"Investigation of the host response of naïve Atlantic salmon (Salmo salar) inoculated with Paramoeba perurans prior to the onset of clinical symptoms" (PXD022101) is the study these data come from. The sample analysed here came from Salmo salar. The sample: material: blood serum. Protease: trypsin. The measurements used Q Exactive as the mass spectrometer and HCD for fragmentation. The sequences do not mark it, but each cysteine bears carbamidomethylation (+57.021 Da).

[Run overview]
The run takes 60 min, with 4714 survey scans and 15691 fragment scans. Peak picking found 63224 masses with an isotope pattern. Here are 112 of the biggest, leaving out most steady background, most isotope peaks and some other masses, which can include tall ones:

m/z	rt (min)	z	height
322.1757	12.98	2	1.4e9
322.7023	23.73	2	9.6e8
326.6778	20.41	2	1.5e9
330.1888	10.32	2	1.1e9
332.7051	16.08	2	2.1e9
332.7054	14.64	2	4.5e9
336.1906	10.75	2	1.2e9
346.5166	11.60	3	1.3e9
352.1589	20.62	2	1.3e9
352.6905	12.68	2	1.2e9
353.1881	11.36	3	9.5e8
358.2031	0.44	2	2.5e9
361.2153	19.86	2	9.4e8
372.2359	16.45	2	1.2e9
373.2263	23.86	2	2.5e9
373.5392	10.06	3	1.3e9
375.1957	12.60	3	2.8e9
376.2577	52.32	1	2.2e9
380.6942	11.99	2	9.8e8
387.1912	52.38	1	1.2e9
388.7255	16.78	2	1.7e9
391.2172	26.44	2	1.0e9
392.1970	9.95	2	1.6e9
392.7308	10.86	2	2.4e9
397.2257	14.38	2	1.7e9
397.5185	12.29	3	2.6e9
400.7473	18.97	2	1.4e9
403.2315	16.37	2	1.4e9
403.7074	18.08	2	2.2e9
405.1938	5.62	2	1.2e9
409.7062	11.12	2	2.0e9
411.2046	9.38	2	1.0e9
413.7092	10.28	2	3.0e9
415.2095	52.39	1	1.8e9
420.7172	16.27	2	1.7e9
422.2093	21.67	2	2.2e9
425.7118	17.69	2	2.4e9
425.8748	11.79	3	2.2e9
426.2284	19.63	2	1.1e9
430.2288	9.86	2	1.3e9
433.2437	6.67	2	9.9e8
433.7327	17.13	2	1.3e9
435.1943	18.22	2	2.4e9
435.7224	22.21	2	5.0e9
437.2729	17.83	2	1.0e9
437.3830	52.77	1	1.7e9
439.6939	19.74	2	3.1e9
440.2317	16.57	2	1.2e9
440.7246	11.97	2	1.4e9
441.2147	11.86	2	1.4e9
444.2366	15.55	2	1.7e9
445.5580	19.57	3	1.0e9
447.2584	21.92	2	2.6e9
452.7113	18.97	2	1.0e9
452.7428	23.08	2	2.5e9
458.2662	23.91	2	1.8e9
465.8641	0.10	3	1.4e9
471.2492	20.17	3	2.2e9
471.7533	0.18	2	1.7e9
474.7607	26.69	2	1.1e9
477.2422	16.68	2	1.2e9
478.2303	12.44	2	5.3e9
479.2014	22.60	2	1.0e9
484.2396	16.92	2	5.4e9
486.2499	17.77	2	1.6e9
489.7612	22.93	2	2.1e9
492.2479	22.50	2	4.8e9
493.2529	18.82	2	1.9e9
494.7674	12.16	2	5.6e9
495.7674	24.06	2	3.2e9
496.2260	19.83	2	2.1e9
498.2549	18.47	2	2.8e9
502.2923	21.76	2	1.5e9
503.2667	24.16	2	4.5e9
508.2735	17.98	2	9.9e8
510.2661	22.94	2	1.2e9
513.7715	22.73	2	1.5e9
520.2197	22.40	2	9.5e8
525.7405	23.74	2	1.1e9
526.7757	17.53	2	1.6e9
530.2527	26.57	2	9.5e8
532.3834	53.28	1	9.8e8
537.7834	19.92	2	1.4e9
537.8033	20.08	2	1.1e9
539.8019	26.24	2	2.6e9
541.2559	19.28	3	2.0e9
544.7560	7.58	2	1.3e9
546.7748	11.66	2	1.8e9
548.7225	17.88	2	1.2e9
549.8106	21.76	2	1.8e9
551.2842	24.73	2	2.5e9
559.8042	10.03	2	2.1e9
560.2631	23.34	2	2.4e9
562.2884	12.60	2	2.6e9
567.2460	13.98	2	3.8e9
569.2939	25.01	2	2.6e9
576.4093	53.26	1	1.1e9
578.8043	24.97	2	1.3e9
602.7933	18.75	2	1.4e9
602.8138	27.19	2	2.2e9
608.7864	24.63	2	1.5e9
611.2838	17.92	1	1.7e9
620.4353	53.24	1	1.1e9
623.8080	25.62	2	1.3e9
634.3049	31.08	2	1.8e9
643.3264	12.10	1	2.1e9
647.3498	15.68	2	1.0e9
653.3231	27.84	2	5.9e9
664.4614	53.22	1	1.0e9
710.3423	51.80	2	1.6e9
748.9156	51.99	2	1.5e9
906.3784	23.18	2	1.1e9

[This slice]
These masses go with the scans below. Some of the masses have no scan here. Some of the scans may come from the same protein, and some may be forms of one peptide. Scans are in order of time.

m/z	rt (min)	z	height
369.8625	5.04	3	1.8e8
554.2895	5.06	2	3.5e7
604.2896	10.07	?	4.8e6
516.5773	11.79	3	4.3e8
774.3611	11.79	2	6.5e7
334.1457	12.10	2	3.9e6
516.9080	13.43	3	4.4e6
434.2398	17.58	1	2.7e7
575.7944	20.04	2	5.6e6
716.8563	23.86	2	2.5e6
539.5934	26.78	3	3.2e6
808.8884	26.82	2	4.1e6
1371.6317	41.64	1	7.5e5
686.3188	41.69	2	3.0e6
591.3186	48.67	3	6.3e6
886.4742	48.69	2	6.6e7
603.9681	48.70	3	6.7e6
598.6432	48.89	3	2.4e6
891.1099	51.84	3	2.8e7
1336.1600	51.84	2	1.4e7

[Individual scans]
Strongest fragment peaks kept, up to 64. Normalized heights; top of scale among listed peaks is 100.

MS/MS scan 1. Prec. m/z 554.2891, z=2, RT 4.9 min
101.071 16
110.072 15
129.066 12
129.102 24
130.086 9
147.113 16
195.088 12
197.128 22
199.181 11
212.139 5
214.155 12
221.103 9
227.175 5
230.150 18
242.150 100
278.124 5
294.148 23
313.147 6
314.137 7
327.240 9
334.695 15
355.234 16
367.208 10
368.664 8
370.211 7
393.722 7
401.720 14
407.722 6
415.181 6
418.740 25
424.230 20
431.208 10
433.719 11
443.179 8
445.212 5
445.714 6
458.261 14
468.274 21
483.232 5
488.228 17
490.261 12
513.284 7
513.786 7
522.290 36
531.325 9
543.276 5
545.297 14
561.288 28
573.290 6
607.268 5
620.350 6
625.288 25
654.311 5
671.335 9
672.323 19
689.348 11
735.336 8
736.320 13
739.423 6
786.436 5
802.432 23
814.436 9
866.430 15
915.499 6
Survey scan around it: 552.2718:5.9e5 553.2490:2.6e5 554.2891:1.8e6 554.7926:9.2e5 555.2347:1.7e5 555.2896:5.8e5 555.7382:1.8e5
Peak labels:
147.113: y1+ +K
294.148: y2+ +M[+15.9949]
431.208: y3+ +H
488.228: y4+ +G
625.288: y5+ +H
313.147: y5++
866.430: y7+ +LQ
433.719: y7++
490.261: y8++ +I
129.066: b2+ +GA
242.150: b3+ +I
355.234: b4+ +L
620.350: b6+ +QH
814.436: b8+ +GH
407.722: b8++
129.102: y1-H2O+
130.086: y1-NH3+
230.150: y2-CH4SO+
367.208: y3-CH4SO+
424.230: y4-CH4SO+
561.288: y5-CH4SO+
689.348: y6-CH4SO+
736.320: y6-NH3+
368.664: y6-NH3++
802.432: y7-CH4SO+
401.720: y7-CH4SO++
458.261: y8-CH4SO++
101.071: a2+
214.155: a3+
327.240: a4+
786.436: a8+
522.290: parent-CH4SO++
195.088: HG internal
199.181: IL-CO internal
227.175: IL internal
110.072: H immonium
Hits:
1. GAILQHGHM[+15.9949]K	0.99
Protein: Alpha-2-macroglobulin isoform X2 (LOC106612536, A0ABM3FAW6)

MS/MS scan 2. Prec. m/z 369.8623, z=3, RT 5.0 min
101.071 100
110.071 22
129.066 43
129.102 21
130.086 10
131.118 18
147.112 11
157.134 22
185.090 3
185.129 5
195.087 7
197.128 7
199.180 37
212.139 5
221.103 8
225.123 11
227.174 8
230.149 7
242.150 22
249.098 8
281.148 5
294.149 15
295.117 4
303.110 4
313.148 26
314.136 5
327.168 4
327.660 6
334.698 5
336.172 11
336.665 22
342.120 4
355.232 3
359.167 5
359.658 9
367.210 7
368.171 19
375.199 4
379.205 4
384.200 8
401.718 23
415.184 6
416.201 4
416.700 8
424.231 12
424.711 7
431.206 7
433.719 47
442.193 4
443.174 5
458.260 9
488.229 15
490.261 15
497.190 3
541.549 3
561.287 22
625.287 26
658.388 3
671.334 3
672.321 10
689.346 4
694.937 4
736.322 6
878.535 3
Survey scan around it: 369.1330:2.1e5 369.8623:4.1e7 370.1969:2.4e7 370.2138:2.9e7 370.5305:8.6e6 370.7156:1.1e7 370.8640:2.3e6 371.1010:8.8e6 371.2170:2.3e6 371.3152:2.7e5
Same neutral mass as scan 1, in a different charge state and at about the same time. Recurring here: scan 1's y1+, y2+, y3+, y4+, y5+, y5++, y7++ and y8++.
Peak labels:
147.112: y1+ +K
294.149: y2+ +M[+15.9949]
431.206: y3+ +H
488.229: y4+ +G
625.287: y5+ +H
313.148: y5++
433.719: y7++ +LQ
490.261: y8++ +I
129.066: b2+ +GA
242.150: b3+ +I
355.232: b4+ +L
129.102: y1-H2O+
130.086: y1-NH3+
230.149: y2-CH4SO+
367.210: y3-CH4SO+
424.231: y4-CH4SO+
561.287: y5-CH4SO+
281.148: y5-CH4SO++
689.346: y6-CH4SO+
736.322: y6-NH3+
401.718: y7-CH4SO++
458.260: y8-CH4SO++
101.071: a2+
157.134: AI-CO internal
185.129: AI internal
195.087: HG internal
199.180: IL-CO internal
227.174: IL internal
342.120: GHM[+15.9949] internal
110.071: H immonium
Hits:
1. GAILQHGHM[+15.9949]K	0.99
Protein: Alpha-2-macroglobulin isoform X2 (LOC106612536, A0ABM3FAW6)

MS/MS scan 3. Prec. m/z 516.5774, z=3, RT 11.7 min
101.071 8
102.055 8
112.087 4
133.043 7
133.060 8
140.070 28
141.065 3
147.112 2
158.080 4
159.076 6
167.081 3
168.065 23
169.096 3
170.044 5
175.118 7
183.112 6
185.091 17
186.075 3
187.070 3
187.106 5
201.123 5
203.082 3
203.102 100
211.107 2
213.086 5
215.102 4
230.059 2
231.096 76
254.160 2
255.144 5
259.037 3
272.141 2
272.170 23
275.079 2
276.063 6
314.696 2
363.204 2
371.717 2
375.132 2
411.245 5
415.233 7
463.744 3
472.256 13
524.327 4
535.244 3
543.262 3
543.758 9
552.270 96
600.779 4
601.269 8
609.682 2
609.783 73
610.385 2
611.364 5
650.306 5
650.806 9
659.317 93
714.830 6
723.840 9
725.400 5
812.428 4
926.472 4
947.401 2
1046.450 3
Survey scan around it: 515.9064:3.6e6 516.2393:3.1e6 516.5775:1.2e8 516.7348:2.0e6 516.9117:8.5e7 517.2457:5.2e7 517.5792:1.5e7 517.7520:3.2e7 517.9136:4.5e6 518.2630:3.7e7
Peak labels:
175.118: y1+ +R
272.170: y2+ +P
314.696: y5++ +SLR
371.717: y6++ +N
415.233: y7++ +S
472.256: y8++ +N
552.270: y9++ +C
609.783: y10++ +D
659.317: y11++ +V
723.840: y12++ +E
231.096: b2+ +TE
254.160: y2-H2O+
255.144: y2-NH3+
411.245: y3-NH3+
524.327: y4-NH3+
611.364: y5-NH3+
725.400: y6-NH3+
363.204: y6-NH3++
812.428: y7-NH3+
926.472: y8-NH3+
463.744: y8-NH3++
543.262: y9-H2O++
543.758: y9-NH3++
600.779: y10-H2O++
601.269: y10-NH3++
650.306: y11-H2O++
650.806: y11-NH3++
714.830: y12-H2O++
213.086: b2-H2O+
203.102: a2+
183.112: SL-H2O internal
187.106: VD-CO internal
201.123: SL internal
215.102: VD internal
275.079: CN internal
276.063: DC internal
375.132: VDC internal
102.055: E immonium
112.087: R-NH3 immonium
133.043: C(cam) immonium
Hits:
1. TEVDCNSNSLRPR	0.99
Protein: Alpha-2-macroglobulin isoform X2 (LOC106612536, A0ABM3FAW6)

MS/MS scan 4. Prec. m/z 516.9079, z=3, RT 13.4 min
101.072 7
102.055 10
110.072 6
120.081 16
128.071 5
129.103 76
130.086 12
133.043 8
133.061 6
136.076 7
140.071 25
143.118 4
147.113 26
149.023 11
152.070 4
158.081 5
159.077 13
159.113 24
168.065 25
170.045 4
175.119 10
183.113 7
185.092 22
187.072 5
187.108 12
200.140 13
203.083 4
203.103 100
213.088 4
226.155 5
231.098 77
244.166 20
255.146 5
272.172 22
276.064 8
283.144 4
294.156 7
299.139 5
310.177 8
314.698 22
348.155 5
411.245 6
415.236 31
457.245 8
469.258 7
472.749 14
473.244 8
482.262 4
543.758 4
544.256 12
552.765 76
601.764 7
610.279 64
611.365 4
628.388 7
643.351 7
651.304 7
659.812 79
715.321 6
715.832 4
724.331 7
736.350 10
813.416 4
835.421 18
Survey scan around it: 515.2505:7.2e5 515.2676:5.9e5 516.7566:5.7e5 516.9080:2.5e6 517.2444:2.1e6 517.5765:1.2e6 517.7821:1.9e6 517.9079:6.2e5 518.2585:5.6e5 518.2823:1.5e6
Relative to scan 3, the neutral mass is about 0.99 Da heavier. The peaks in common include that scan's b2+, y1+, y2+, y5++ and y7++. Moved by the same mass, divided by the ion's charge: scan 3's y8++ to 472.749, y9++ to 552.765, y10++ to 610.279, y11++ to 659.812, y12++ to 724.331.
Peak labels:
175.119: y1+ +R
272.172: y2+ +P
628.388: y5+ +SLR
314.698: y5++
415.236: y7++ +SN
472.749: y8++ +N[+0.9840]
552.765: y9++ +C
610.279: y10++ +D
659.812: y11++ +V
724.331: y12++ +E
231.098: b2+ +TE
255.146: y2-NH3+
411.245: y3-NH3+
611.365: y5-NH3+
543.758: y9-H2O++
544.256: y9-NH3++
601.764: y10-NH3++
651.304: y11-NH3++
213.088: b2-H2O+
203.103: a2+
276.064: DC internal
102.055: E immonium
133.043: C(cam) immonium
Hits:
1. TEVDCN[+0.9840]SNSLRPR	0.55
2. TEVDCNSN[+0.9840]SLRPR	0.40
Protein: Alpha-2-macroglobulin isoform X2 (LOC106612536, A0ABM3FAW6)

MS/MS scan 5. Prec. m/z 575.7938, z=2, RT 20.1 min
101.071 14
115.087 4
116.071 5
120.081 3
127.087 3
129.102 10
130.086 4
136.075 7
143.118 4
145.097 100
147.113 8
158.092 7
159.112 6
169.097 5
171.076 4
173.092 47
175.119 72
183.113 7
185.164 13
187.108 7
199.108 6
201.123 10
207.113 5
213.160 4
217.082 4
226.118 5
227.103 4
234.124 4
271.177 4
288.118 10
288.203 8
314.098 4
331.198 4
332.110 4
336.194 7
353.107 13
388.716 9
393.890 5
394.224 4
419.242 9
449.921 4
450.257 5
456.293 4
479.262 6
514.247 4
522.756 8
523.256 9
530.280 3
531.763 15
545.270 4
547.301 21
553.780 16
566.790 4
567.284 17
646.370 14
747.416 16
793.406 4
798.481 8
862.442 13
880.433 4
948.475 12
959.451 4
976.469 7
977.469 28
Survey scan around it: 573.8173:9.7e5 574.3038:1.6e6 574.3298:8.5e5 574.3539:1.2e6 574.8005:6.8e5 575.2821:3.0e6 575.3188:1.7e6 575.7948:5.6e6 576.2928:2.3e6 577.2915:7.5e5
Peak labels: none made
Hits: no confident match

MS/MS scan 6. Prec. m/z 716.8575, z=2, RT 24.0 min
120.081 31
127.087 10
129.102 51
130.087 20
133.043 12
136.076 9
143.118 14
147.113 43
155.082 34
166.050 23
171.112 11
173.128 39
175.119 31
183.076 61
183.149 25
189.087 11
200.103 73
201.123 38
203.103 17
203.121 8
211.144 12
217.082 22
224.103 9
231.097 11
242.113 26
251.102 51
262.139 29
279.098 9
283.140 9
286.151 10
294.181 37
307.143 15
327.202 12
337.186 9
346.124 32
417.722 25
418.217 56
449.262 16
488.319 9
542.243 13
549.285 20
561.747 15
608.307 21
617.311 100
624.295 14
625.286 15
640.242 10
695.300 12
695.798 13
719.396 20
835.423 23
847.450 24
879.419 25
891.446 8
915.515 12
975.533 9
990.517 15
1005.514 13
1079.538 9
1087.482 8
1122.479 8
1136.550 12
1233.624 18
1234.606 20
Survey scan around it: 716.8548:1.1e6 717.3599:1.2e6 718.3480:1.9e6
Peak labels:
147.113: y1+ +K
262.139: y2+ +D
549.285: y5+ +STV
719.396: y7+ +GL
879.419: y8+ +C
1079.538: y10+ +SL
1136.550: y11+ +G
1233.624: y12+ +P
617.311: y12++
200.103: b2+ +AQ
129.102: y1-H2O+
130.087: y1-NH3+
608.307: y12-H2O++
183.076: b2-NH3+
224.103: PGS-H2O internal
242.113: PGS internal
283.140: QPG internal
133.043: C(cam) immonium
Hits:
1. AQPGSLCGLSTVDK	0.99
Protein: Alpha-2-macroglobulin isoform X2 (LOC106612536, A0ABM3FAW6)

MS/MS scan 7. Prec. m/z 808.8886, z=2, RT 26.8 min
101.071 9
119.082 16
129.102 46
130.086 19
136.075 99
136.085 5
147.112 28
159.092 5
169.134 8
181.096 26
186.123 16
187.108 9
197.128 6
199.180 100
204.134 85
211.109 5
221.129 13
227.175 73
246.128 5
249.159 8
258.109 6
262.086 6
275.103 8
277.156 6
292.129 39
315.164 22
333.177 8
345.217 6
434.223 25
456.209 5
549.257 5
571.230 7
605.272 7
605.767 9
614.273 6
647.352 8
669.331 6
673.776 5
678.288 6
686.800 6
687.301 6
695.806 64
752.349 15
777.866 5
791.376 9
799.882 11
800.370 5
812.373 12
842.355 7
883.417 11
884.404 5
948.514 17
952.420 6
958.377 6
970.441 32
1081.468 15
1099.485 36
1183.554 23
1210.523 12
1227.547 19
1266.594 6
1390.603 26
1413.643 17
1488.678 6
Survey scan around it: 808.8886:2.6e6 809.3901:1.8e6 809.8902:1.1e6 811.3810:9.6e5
Peak labels:
147.112: y1+ +K
204.134: y2+ +G
333.177: y3+ +E
434.223: y4+ +T
571.230: y5+ +D[+21.9819]
812.373: y7+ +LQ
883.417: y8+ +A
970.441: y9+ +S
1099.485: y10+ +E
1227.547: y11+ +Q
614.273: y11++
1390.603: y12+ +Y
695.806: y12++
752.349: y13++ +L
227.175: b2+ +LL
1183.554: b10+
1413.643: b12+ +TE
129.102: y1-H2O+
130.086: y1-NH3+
186.123: y2-H2O+
187.108: y2-NH3+
315.164: y3-H2O+
1081.468: y10-H2O+
1210.523: y11-NH3+
605.272: y11-H2O++
605.767: y11-NH3++
686.800: y12-H2O++
1266.594: b11-H2O+
199.180: a2+
799.882: parent-H2O++
800.370: parent-NH3++
249.159: LY-CO internal
258.109: QE internal
277.156: LY internal
292.129: YQ internal
101.071: Q immonium
136.075: Y immonium
687.301: y12-H2O++ M+1
Hits:
1. LLYQESALQDTEGK and a sodium ion in place of a proton (+21.982 Da), position not fixed by the fragments	0.90
Protein: Alpha-2-macroglobulin isoform X2 (LOC106612536, A0ABM3FAW6)

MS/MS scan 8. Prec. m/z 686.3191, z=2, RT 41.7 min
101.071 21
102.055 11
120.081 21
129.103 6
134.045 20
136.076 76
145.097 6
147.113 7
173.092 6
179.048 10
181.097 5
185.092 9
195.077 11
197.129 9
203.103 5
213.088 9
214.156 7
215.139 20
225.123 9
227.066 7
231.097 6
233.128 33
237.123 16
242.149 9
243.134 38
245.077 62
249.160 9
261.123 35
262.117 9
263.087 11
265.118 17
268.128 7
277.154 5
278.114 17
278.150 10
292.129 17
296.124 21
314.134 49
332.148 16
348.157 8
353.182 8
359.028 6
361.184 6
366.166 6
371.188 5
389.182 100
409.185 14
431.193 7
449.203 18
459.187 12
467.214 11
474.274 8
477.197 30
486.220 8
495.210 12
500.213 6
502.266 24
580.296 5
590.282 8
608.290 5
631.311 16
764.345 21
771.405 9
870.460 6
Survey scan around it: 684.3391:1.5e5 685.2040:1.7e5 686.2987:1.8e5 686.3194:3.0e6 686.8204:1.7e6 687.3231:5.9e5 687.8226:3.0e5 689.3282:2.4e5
Peak labels:
134.045: y1+ +D
263.087: y2+ +E
764.345: y6+
231.097: b2+ +ET
332.148: b3+ +T
495.210: b4+ +Y
608.290: b5+ +I
245.077: y2-H2O+
486.220: y4-H2O+
213.088: b2-H2O+
314.134: b3-H2O+
477.197: b4-H2O+
590.282: b5-H2O+
102.055: a1+
203.103: a2+
467.214: a4+
580.296: a5+
348.157: TTY-H2O internal
366.166: TTY internal
389.182: PYQ internal
502.266: IPYQ internal
631.311: PYQLE internal
101.071: Q immonium
136.076: Y immonium
Hits:
1. ETTYIPYQLED	0.99
Protein: Alpha-2-macroglobulin isoform X2 (LOC106612536, A0ABM3FAW6)

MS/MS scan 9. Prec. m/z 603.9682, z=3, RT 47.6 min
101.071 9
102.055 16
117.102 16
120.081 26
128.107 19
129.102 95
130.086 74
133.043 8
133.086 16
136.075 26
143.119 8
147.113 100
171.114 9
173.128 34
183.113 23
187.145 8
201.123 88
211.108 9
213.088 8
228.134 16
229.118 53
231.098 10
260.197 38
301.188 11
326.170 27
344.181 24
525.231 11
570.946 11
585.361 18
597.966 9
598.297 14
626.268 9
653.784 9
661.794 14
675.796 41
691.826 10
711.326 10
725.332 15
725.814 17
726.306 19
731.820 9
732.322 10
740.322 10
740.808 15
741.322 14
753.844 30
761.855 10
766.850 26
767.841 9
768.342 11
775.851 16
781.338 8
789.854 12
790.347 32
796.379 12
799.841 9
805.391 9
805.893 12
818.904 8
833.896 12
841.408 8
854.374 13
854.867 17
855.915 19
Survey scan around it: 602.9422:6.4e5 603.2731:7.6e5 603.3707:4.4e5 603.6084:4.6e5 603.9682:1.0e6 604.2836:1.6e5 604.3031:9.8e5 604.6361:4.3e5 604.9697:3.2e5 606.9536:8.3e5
Peak labels:
147.113: y1+ +K
260.197: y2+ +L
691.826: y13++
805.391: y15++ +VQ
855.915: y16++ +T
570.946: y16+++
201.123: b2+ +VT
129.102: y1-H2O+
130.086: y1-NH3+
796.379: y15-H2O++
183.113: b2-H2O+
173.128: a2+
597.966: parent-H2O+++
598.297: parent-NH3+++
101.071: Q immonium
102.055: E immonium
805.893: y15++ M+1
Hits:
1. VTVQQGSPVTEGEVTLK with a calcium ion in place of two protons (+37.947 Da) (unlocalised)	0.40
Protein: Alpha-2-macroglobulin isoform X2 (LOC106612536, A0ABM3FAW6), if the peptide is right

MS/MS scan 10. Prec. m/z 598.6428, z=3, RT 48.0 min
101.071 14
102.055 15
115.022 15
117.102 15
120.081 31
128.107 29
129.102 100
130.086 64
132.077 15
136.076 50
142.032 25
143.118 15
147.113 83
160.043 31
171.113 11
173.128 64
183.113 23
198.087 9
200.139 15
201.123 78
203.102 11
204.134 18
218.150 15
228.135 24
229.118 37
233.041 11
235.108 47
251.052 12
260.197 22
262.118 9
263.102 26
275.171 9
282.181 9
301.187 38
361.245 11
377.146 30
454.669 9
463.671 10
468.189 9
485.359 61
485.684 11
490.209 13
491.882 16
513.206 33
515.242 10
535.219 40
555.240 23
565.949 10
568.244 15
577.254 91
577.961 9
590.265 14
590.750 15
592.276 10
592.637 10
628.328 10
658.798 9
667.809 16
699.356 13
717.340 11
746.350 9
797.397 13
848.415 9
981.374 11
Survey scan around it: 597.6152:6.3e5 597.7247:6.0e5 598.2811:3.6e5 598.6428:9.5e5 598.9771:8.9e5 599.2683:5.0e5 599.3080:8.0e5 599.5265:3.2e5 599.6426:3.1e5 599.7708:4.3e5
Peak labels:
147.113: y1+ +K
260.197: y2+ +L
361.245: y3+ +T
797.397: y7+
201.123: b2+ +VT
129.102: y1-H2O+
130.086: y1-NH3+
183.113: b2-H2O+
282.181: b3-H2O+
173.128: a2+
592.637: parent-H2O+++
101.071: Q immonium
102.055: E immonium
Hits:
1. VTVQQGSPVTEGEVTLK + a sodium ion in place of a proton (+21.982 Da) (site open)	0.40
Protein: Alpha-2-macroglobulin isoform X2 (LOC106612536, A0ABM3FAW6), if the peptide is right

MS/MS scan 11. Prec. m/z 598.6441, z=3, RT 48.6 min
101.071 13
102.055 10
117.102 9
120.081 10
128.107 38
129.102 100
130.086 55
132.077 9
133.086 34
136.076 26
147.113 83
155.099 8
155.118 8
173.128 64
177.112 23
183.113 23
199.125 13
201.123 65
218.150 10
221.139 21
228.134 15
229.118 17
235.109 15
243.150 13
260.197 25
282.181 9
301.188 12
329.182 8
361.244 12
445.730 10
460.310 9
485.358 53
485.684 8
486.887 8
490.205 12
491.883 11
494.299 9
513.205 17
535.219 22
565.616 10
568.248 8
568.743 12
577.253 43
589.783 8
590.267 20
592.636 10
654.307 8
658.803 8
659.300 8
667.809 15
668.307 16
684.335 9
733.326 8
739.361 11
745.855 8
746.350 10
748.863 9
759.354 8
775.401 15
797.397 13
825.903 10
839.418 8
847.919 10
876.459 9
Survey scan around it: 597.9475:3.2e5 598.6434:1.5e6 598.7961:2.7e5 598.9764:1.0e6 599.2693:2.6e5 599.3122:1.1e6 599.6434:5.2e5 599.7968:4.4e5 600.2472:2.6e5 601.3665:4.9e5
Peak labels:
147.113: y1+ +K
260.197: y2+ +L
361.244: y3+ +T
460.310: y4+ +V
797.397: y7+ +E[+21.9819]GE
847.919: y16++
201.123: b2+ +VT
129.102: y1-H2O+
130.086: y1-NH3+
739.361: y14-NH3++
839.418: y16-NH3++
183.113: b2-H2O+
282.181: b3-H2O+
173.128: a2+
592.636: parent-H2O+++
329.182: TVQ internal
101.071: Q immonium
102.055: E immonium
Hits:
1. VTVQQGSPVTEGEVTLK with a sodium ion in place of a proton (+21.982 Da); the site is not settled	0.40
Protein: Alpha-2-macroglobulin isoform X2 (LOC106612536, A0ABM3FAW6), if the peptide is right

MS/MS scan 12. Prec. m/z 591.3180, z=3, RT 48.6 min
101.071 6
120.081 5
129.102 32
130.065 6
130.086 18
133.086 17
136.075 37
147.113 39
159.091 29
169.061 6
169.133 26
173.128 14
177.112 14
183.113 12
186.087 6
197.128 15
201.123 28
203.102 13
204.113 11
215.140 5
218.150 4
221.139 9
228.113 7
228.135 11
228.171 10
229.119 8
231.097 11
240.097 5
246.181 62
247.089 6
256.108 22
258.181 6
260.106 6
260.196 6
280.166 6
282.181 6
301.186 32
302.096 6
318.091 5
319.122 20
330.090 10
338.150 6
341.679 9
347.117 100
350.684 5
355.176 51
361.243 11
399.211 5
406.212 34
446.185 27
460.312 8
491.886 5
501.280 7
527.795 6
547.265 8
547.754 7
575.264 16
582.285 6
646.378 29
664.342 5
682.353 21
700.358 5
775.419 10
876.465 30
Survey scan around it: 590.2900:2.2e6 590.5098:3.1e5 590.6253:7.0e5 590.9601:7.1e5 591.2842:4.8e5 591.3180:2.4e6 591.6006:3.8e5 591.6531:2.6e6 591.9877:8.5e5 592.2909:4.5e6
Peak labels:
147.113: y1+ +K
260.196: y2+ +L
361.243: y3+ +T
460.312: y4+ +V
646.378: y6+ +GE
775.419: y7+ +E
876.465: y8+ +T
201.123: b2+ +VT
700.358: b7+
129.102: y1-H2O+
130.086: y1-NH3+
527.795: y10-H2O++
664.342: y13-NH3++
183.113: b2-H2O+
282.181: b3-H2O+
682.353: b7-H2O+
173.128: a2+
101.071: Q immonium
Hits:
1. VTVQQGSPVTEGEVTLK	0.99
Protein: Alpha-2-macroglobulin isoform X2 (LOC106612536, A0ABM3FAW6)

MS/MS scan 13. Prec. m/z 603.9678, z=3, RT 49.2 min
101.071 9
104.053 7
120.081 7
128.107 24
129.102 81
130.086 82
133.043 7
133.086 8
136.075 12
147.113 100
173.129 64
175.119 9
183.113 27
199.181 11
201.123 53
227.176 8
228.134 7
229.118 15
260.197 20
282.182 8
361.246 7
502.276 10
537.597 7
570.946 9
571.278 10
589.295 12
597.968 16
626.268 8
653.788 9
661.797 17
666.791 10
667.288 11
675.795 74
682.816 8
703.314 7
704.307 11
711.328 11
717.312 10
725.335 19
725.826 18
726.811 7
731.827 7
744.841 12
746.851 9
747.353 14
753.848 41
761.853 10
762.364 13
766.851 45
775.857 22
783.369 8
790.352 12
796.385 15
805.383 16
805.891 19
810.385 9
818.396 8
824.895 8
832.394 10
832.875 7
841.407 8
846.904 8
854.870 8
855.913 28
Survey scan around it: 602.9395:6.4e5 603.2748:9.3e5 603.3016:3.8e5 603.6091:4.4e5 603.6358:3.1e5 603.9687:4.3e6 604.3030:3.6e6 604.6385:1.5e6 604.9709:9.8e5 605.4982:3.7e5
Peak labels:
147.113: y1+ +K
260.197: y2+ +L
361.246: y3+ +T
805.383: y15++
855.913: y16++ +T
570.946: y16+++
201.123: b2+ +VT
129.102: y1-H2O+
130.086: y1-NH3+
682.816: y13-H2O++
746.851: y14-H2O++
796.385: y15-H2O++
846.904: y16-H2O++
183.113: b2-H2O+
282.182: b3-H2O+
173.129: a2+
597.968: parent-H2O+++
228.134: VQ internal
229.118: EV internal
101.071: Q immonium
571.278: y16+++ M+1
747.353: y14-H2O++ M+1
805.891: y15++ M+1
Hits:
1. VTVQQGSPVTEGEVTLK with a calcium ion in place of two protons (+37.947 Da) (unlocalised)	0.40
Protein: Alpha-2-macroglobulin isoform X2 (LOC106612536, A0ABM3FAW6), if the peptide is right

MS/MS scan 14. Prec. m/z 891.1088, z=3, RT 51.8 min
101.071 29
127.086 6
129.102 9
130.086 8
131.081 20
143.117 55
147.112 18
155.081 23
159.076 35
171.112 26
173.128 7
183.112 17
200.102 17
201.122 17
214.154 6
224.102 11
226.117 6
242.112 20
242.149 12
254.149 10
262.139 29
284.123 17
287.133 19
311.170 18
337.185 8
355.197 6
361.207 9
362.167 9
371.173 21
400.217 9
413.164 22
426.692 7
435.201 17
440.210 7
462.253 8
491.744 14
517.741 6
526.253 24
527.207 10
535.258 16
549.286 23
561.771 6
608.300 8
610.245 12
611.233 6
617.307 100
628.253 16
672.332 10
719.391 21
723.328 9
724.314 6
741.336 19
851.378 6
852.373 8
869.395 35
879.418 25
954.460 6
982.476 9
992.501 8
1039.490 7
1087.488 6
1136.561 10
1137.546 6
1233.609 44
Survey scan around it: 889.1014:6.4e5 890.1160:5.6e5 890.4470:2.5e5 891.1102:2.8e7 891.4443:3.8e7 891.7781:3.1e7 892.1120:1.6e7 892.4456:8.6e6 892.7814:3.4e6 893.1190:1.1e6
Against scan 6, this peptide measures about 1238.60 Da heavier. The peaks in common include scan 6's y1+, y2+, y5+, y7+, y8+, y11+, y12+ and y12++.
Peak labels:
147.112: y1+ +K
262.139: y2+ +D
361.207: y3+ +V
462.253: y4+ +T
549.286: y5+ +S
719.391: y7+ +GL
879.418: y8+ +C
440.210: y8++
992.501: y9+ +L
1136.561: y11+ +GS
1233.609: y12+ +P
617.307: y12++
171.112: b2+ +AV
1039.490: b10+
129.102: y1-H2O+
130.086: y1-NH3+
608.300: y12-H2O++
672.332: y13-H2O++
143.117: a2+
127.086: PG-CO internal
131.081: SA-CO internal
155.081: PG internal
159.076: SA internal
173.128: LS-CO internal
183.112: LS-H2O internal
200.102: AQ internal
201.122: LS internal
214.154: LQ-CO internal
224.102: PGS-H2O internal
226.117: QP internal
242.112: PGS internal
242.149: LQ internal
254.149: VPG internal
284.123: PGE internal
287.133: SAQ internal
355.197: PGSL internal
400.217: QLSA internal
413.164: PGEE internal
527.207: PGEEN internal
628.253: PGEENT internal
101.071: Q immonium
Hits:
1. AVPGEENTLQLSAQPGSLCGLSTVDK	0.90
Protein: Alpha-2-macroglobulin isoform X2 (LOC106612536, A0ABM3FAW6)

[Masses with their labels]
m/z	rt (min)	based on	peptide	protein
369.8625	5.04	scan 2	GAILQHGHM[+15.9949]K	Alpha-2-macroglobulin isoform X2 (A0ABM3FAW6)
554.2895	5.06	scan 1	GAILQHGHM[+15.9949]K	Alpha-2-macroglobulin isoform X2 (A0ABM3FAW6)
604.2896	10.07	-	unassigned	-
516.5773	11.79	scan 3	TEVDCNSNSLRPR	Alpha-2-macroglobulin isoform X2 (A0ABM3FAW6)
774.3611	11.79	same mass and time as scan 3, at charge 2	TEVDCNSNSLRPR	Alpha-2-macroglobulin isoform X2 (A0ABM3FAW6)
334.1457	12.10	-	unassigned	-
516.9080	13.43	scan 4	TEVDCN[+0.9840]SNSLRPR (site uncertain)	Alpha-2-macroglobulin isoform X2 (A0ABM3FAW6)
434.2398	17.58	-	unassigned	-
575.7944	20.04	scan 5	unassigned	-
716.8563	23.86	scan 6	AQPGSLCGLSTVDK	Alpha-2-macroglobulin isoform X2 (A0ABM3FAW6)
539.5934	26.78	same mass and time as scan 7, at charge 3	LLYQESALQDTEGK, carrying a sodium ion in place of a proton (+21.982 Da) at an undetermined site	Alpha-2-macroglobulin isoform X2 (A0ABM3FAW6)
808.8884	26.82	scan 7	LLYQESALQDTEGK with a sodium ion in place of a proton (+21.982 Da); the site is not settled	Alpha-2-macroglobulin isoform X2 (A0ABM3FAW6)
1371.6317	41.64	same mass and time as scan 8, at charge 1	ETTYIPYQLED	Alpha-2-macroglobulin isoform X2 (A0ABM3FAW6)
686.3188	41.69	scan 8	ETTYIPYQLED	Alpha-2-macroglobulin isoform X2 (A0ABM3FAW6)
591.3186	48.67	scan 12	VTVQQGSPVTEGEVTLK	Alpha-2-macroglobulin isoform X2 (A0ABM3FAW6)
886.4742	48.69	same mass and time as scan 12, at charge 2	VTVQQGSPVTEGEVTLK	Alpha-2-macroglobulin isoform X2 (A0ABM3FAW6)
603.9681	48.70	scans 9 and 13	VTVQQGSPVTEGEVTLK with a calcium ion in place of two protons (+37.947 Da); the site is not settled (only a guess)	Alpha-2-macroglobulin isoform X2 (A0ABM3FAW6), if the peptide is right
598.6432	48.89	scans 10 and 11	VTVQQGSPVTEGEVTLK and a sodium ion in place of a proton (+21.982 Da), position not fixed by the fragments (only a guess)	Alpha-2-macroglobulin isoform X2 (A0ABM3FAW6), if the peptide is right
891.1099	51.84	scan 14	AVPGEENTLQLSAQPGSLCGLSTVDK	Alpha-2-macroglobulin isoform X2 (A0ABM3FAW6)
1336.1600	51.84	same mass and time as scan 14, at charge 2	AVPGEENTLQLSAQPGSLCGLSTVDK	Alpha-2-macroglobulin isoform X2 (A0ABM3FAW6)

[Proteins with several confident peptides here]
- Scans 1, 2, 3, 4, 6, 7, 8, 12 and 14: 7 peptides of Alpha-2-macroglobulin isoform X2 (LOC106612536, A0ABM3FAW6). These scans cover residues 517-543, 593-618, 642-652, 1293-1306 and 1342-1354 of its 1463 residues. Scans 9, 10, 11 and 13 may belong here too.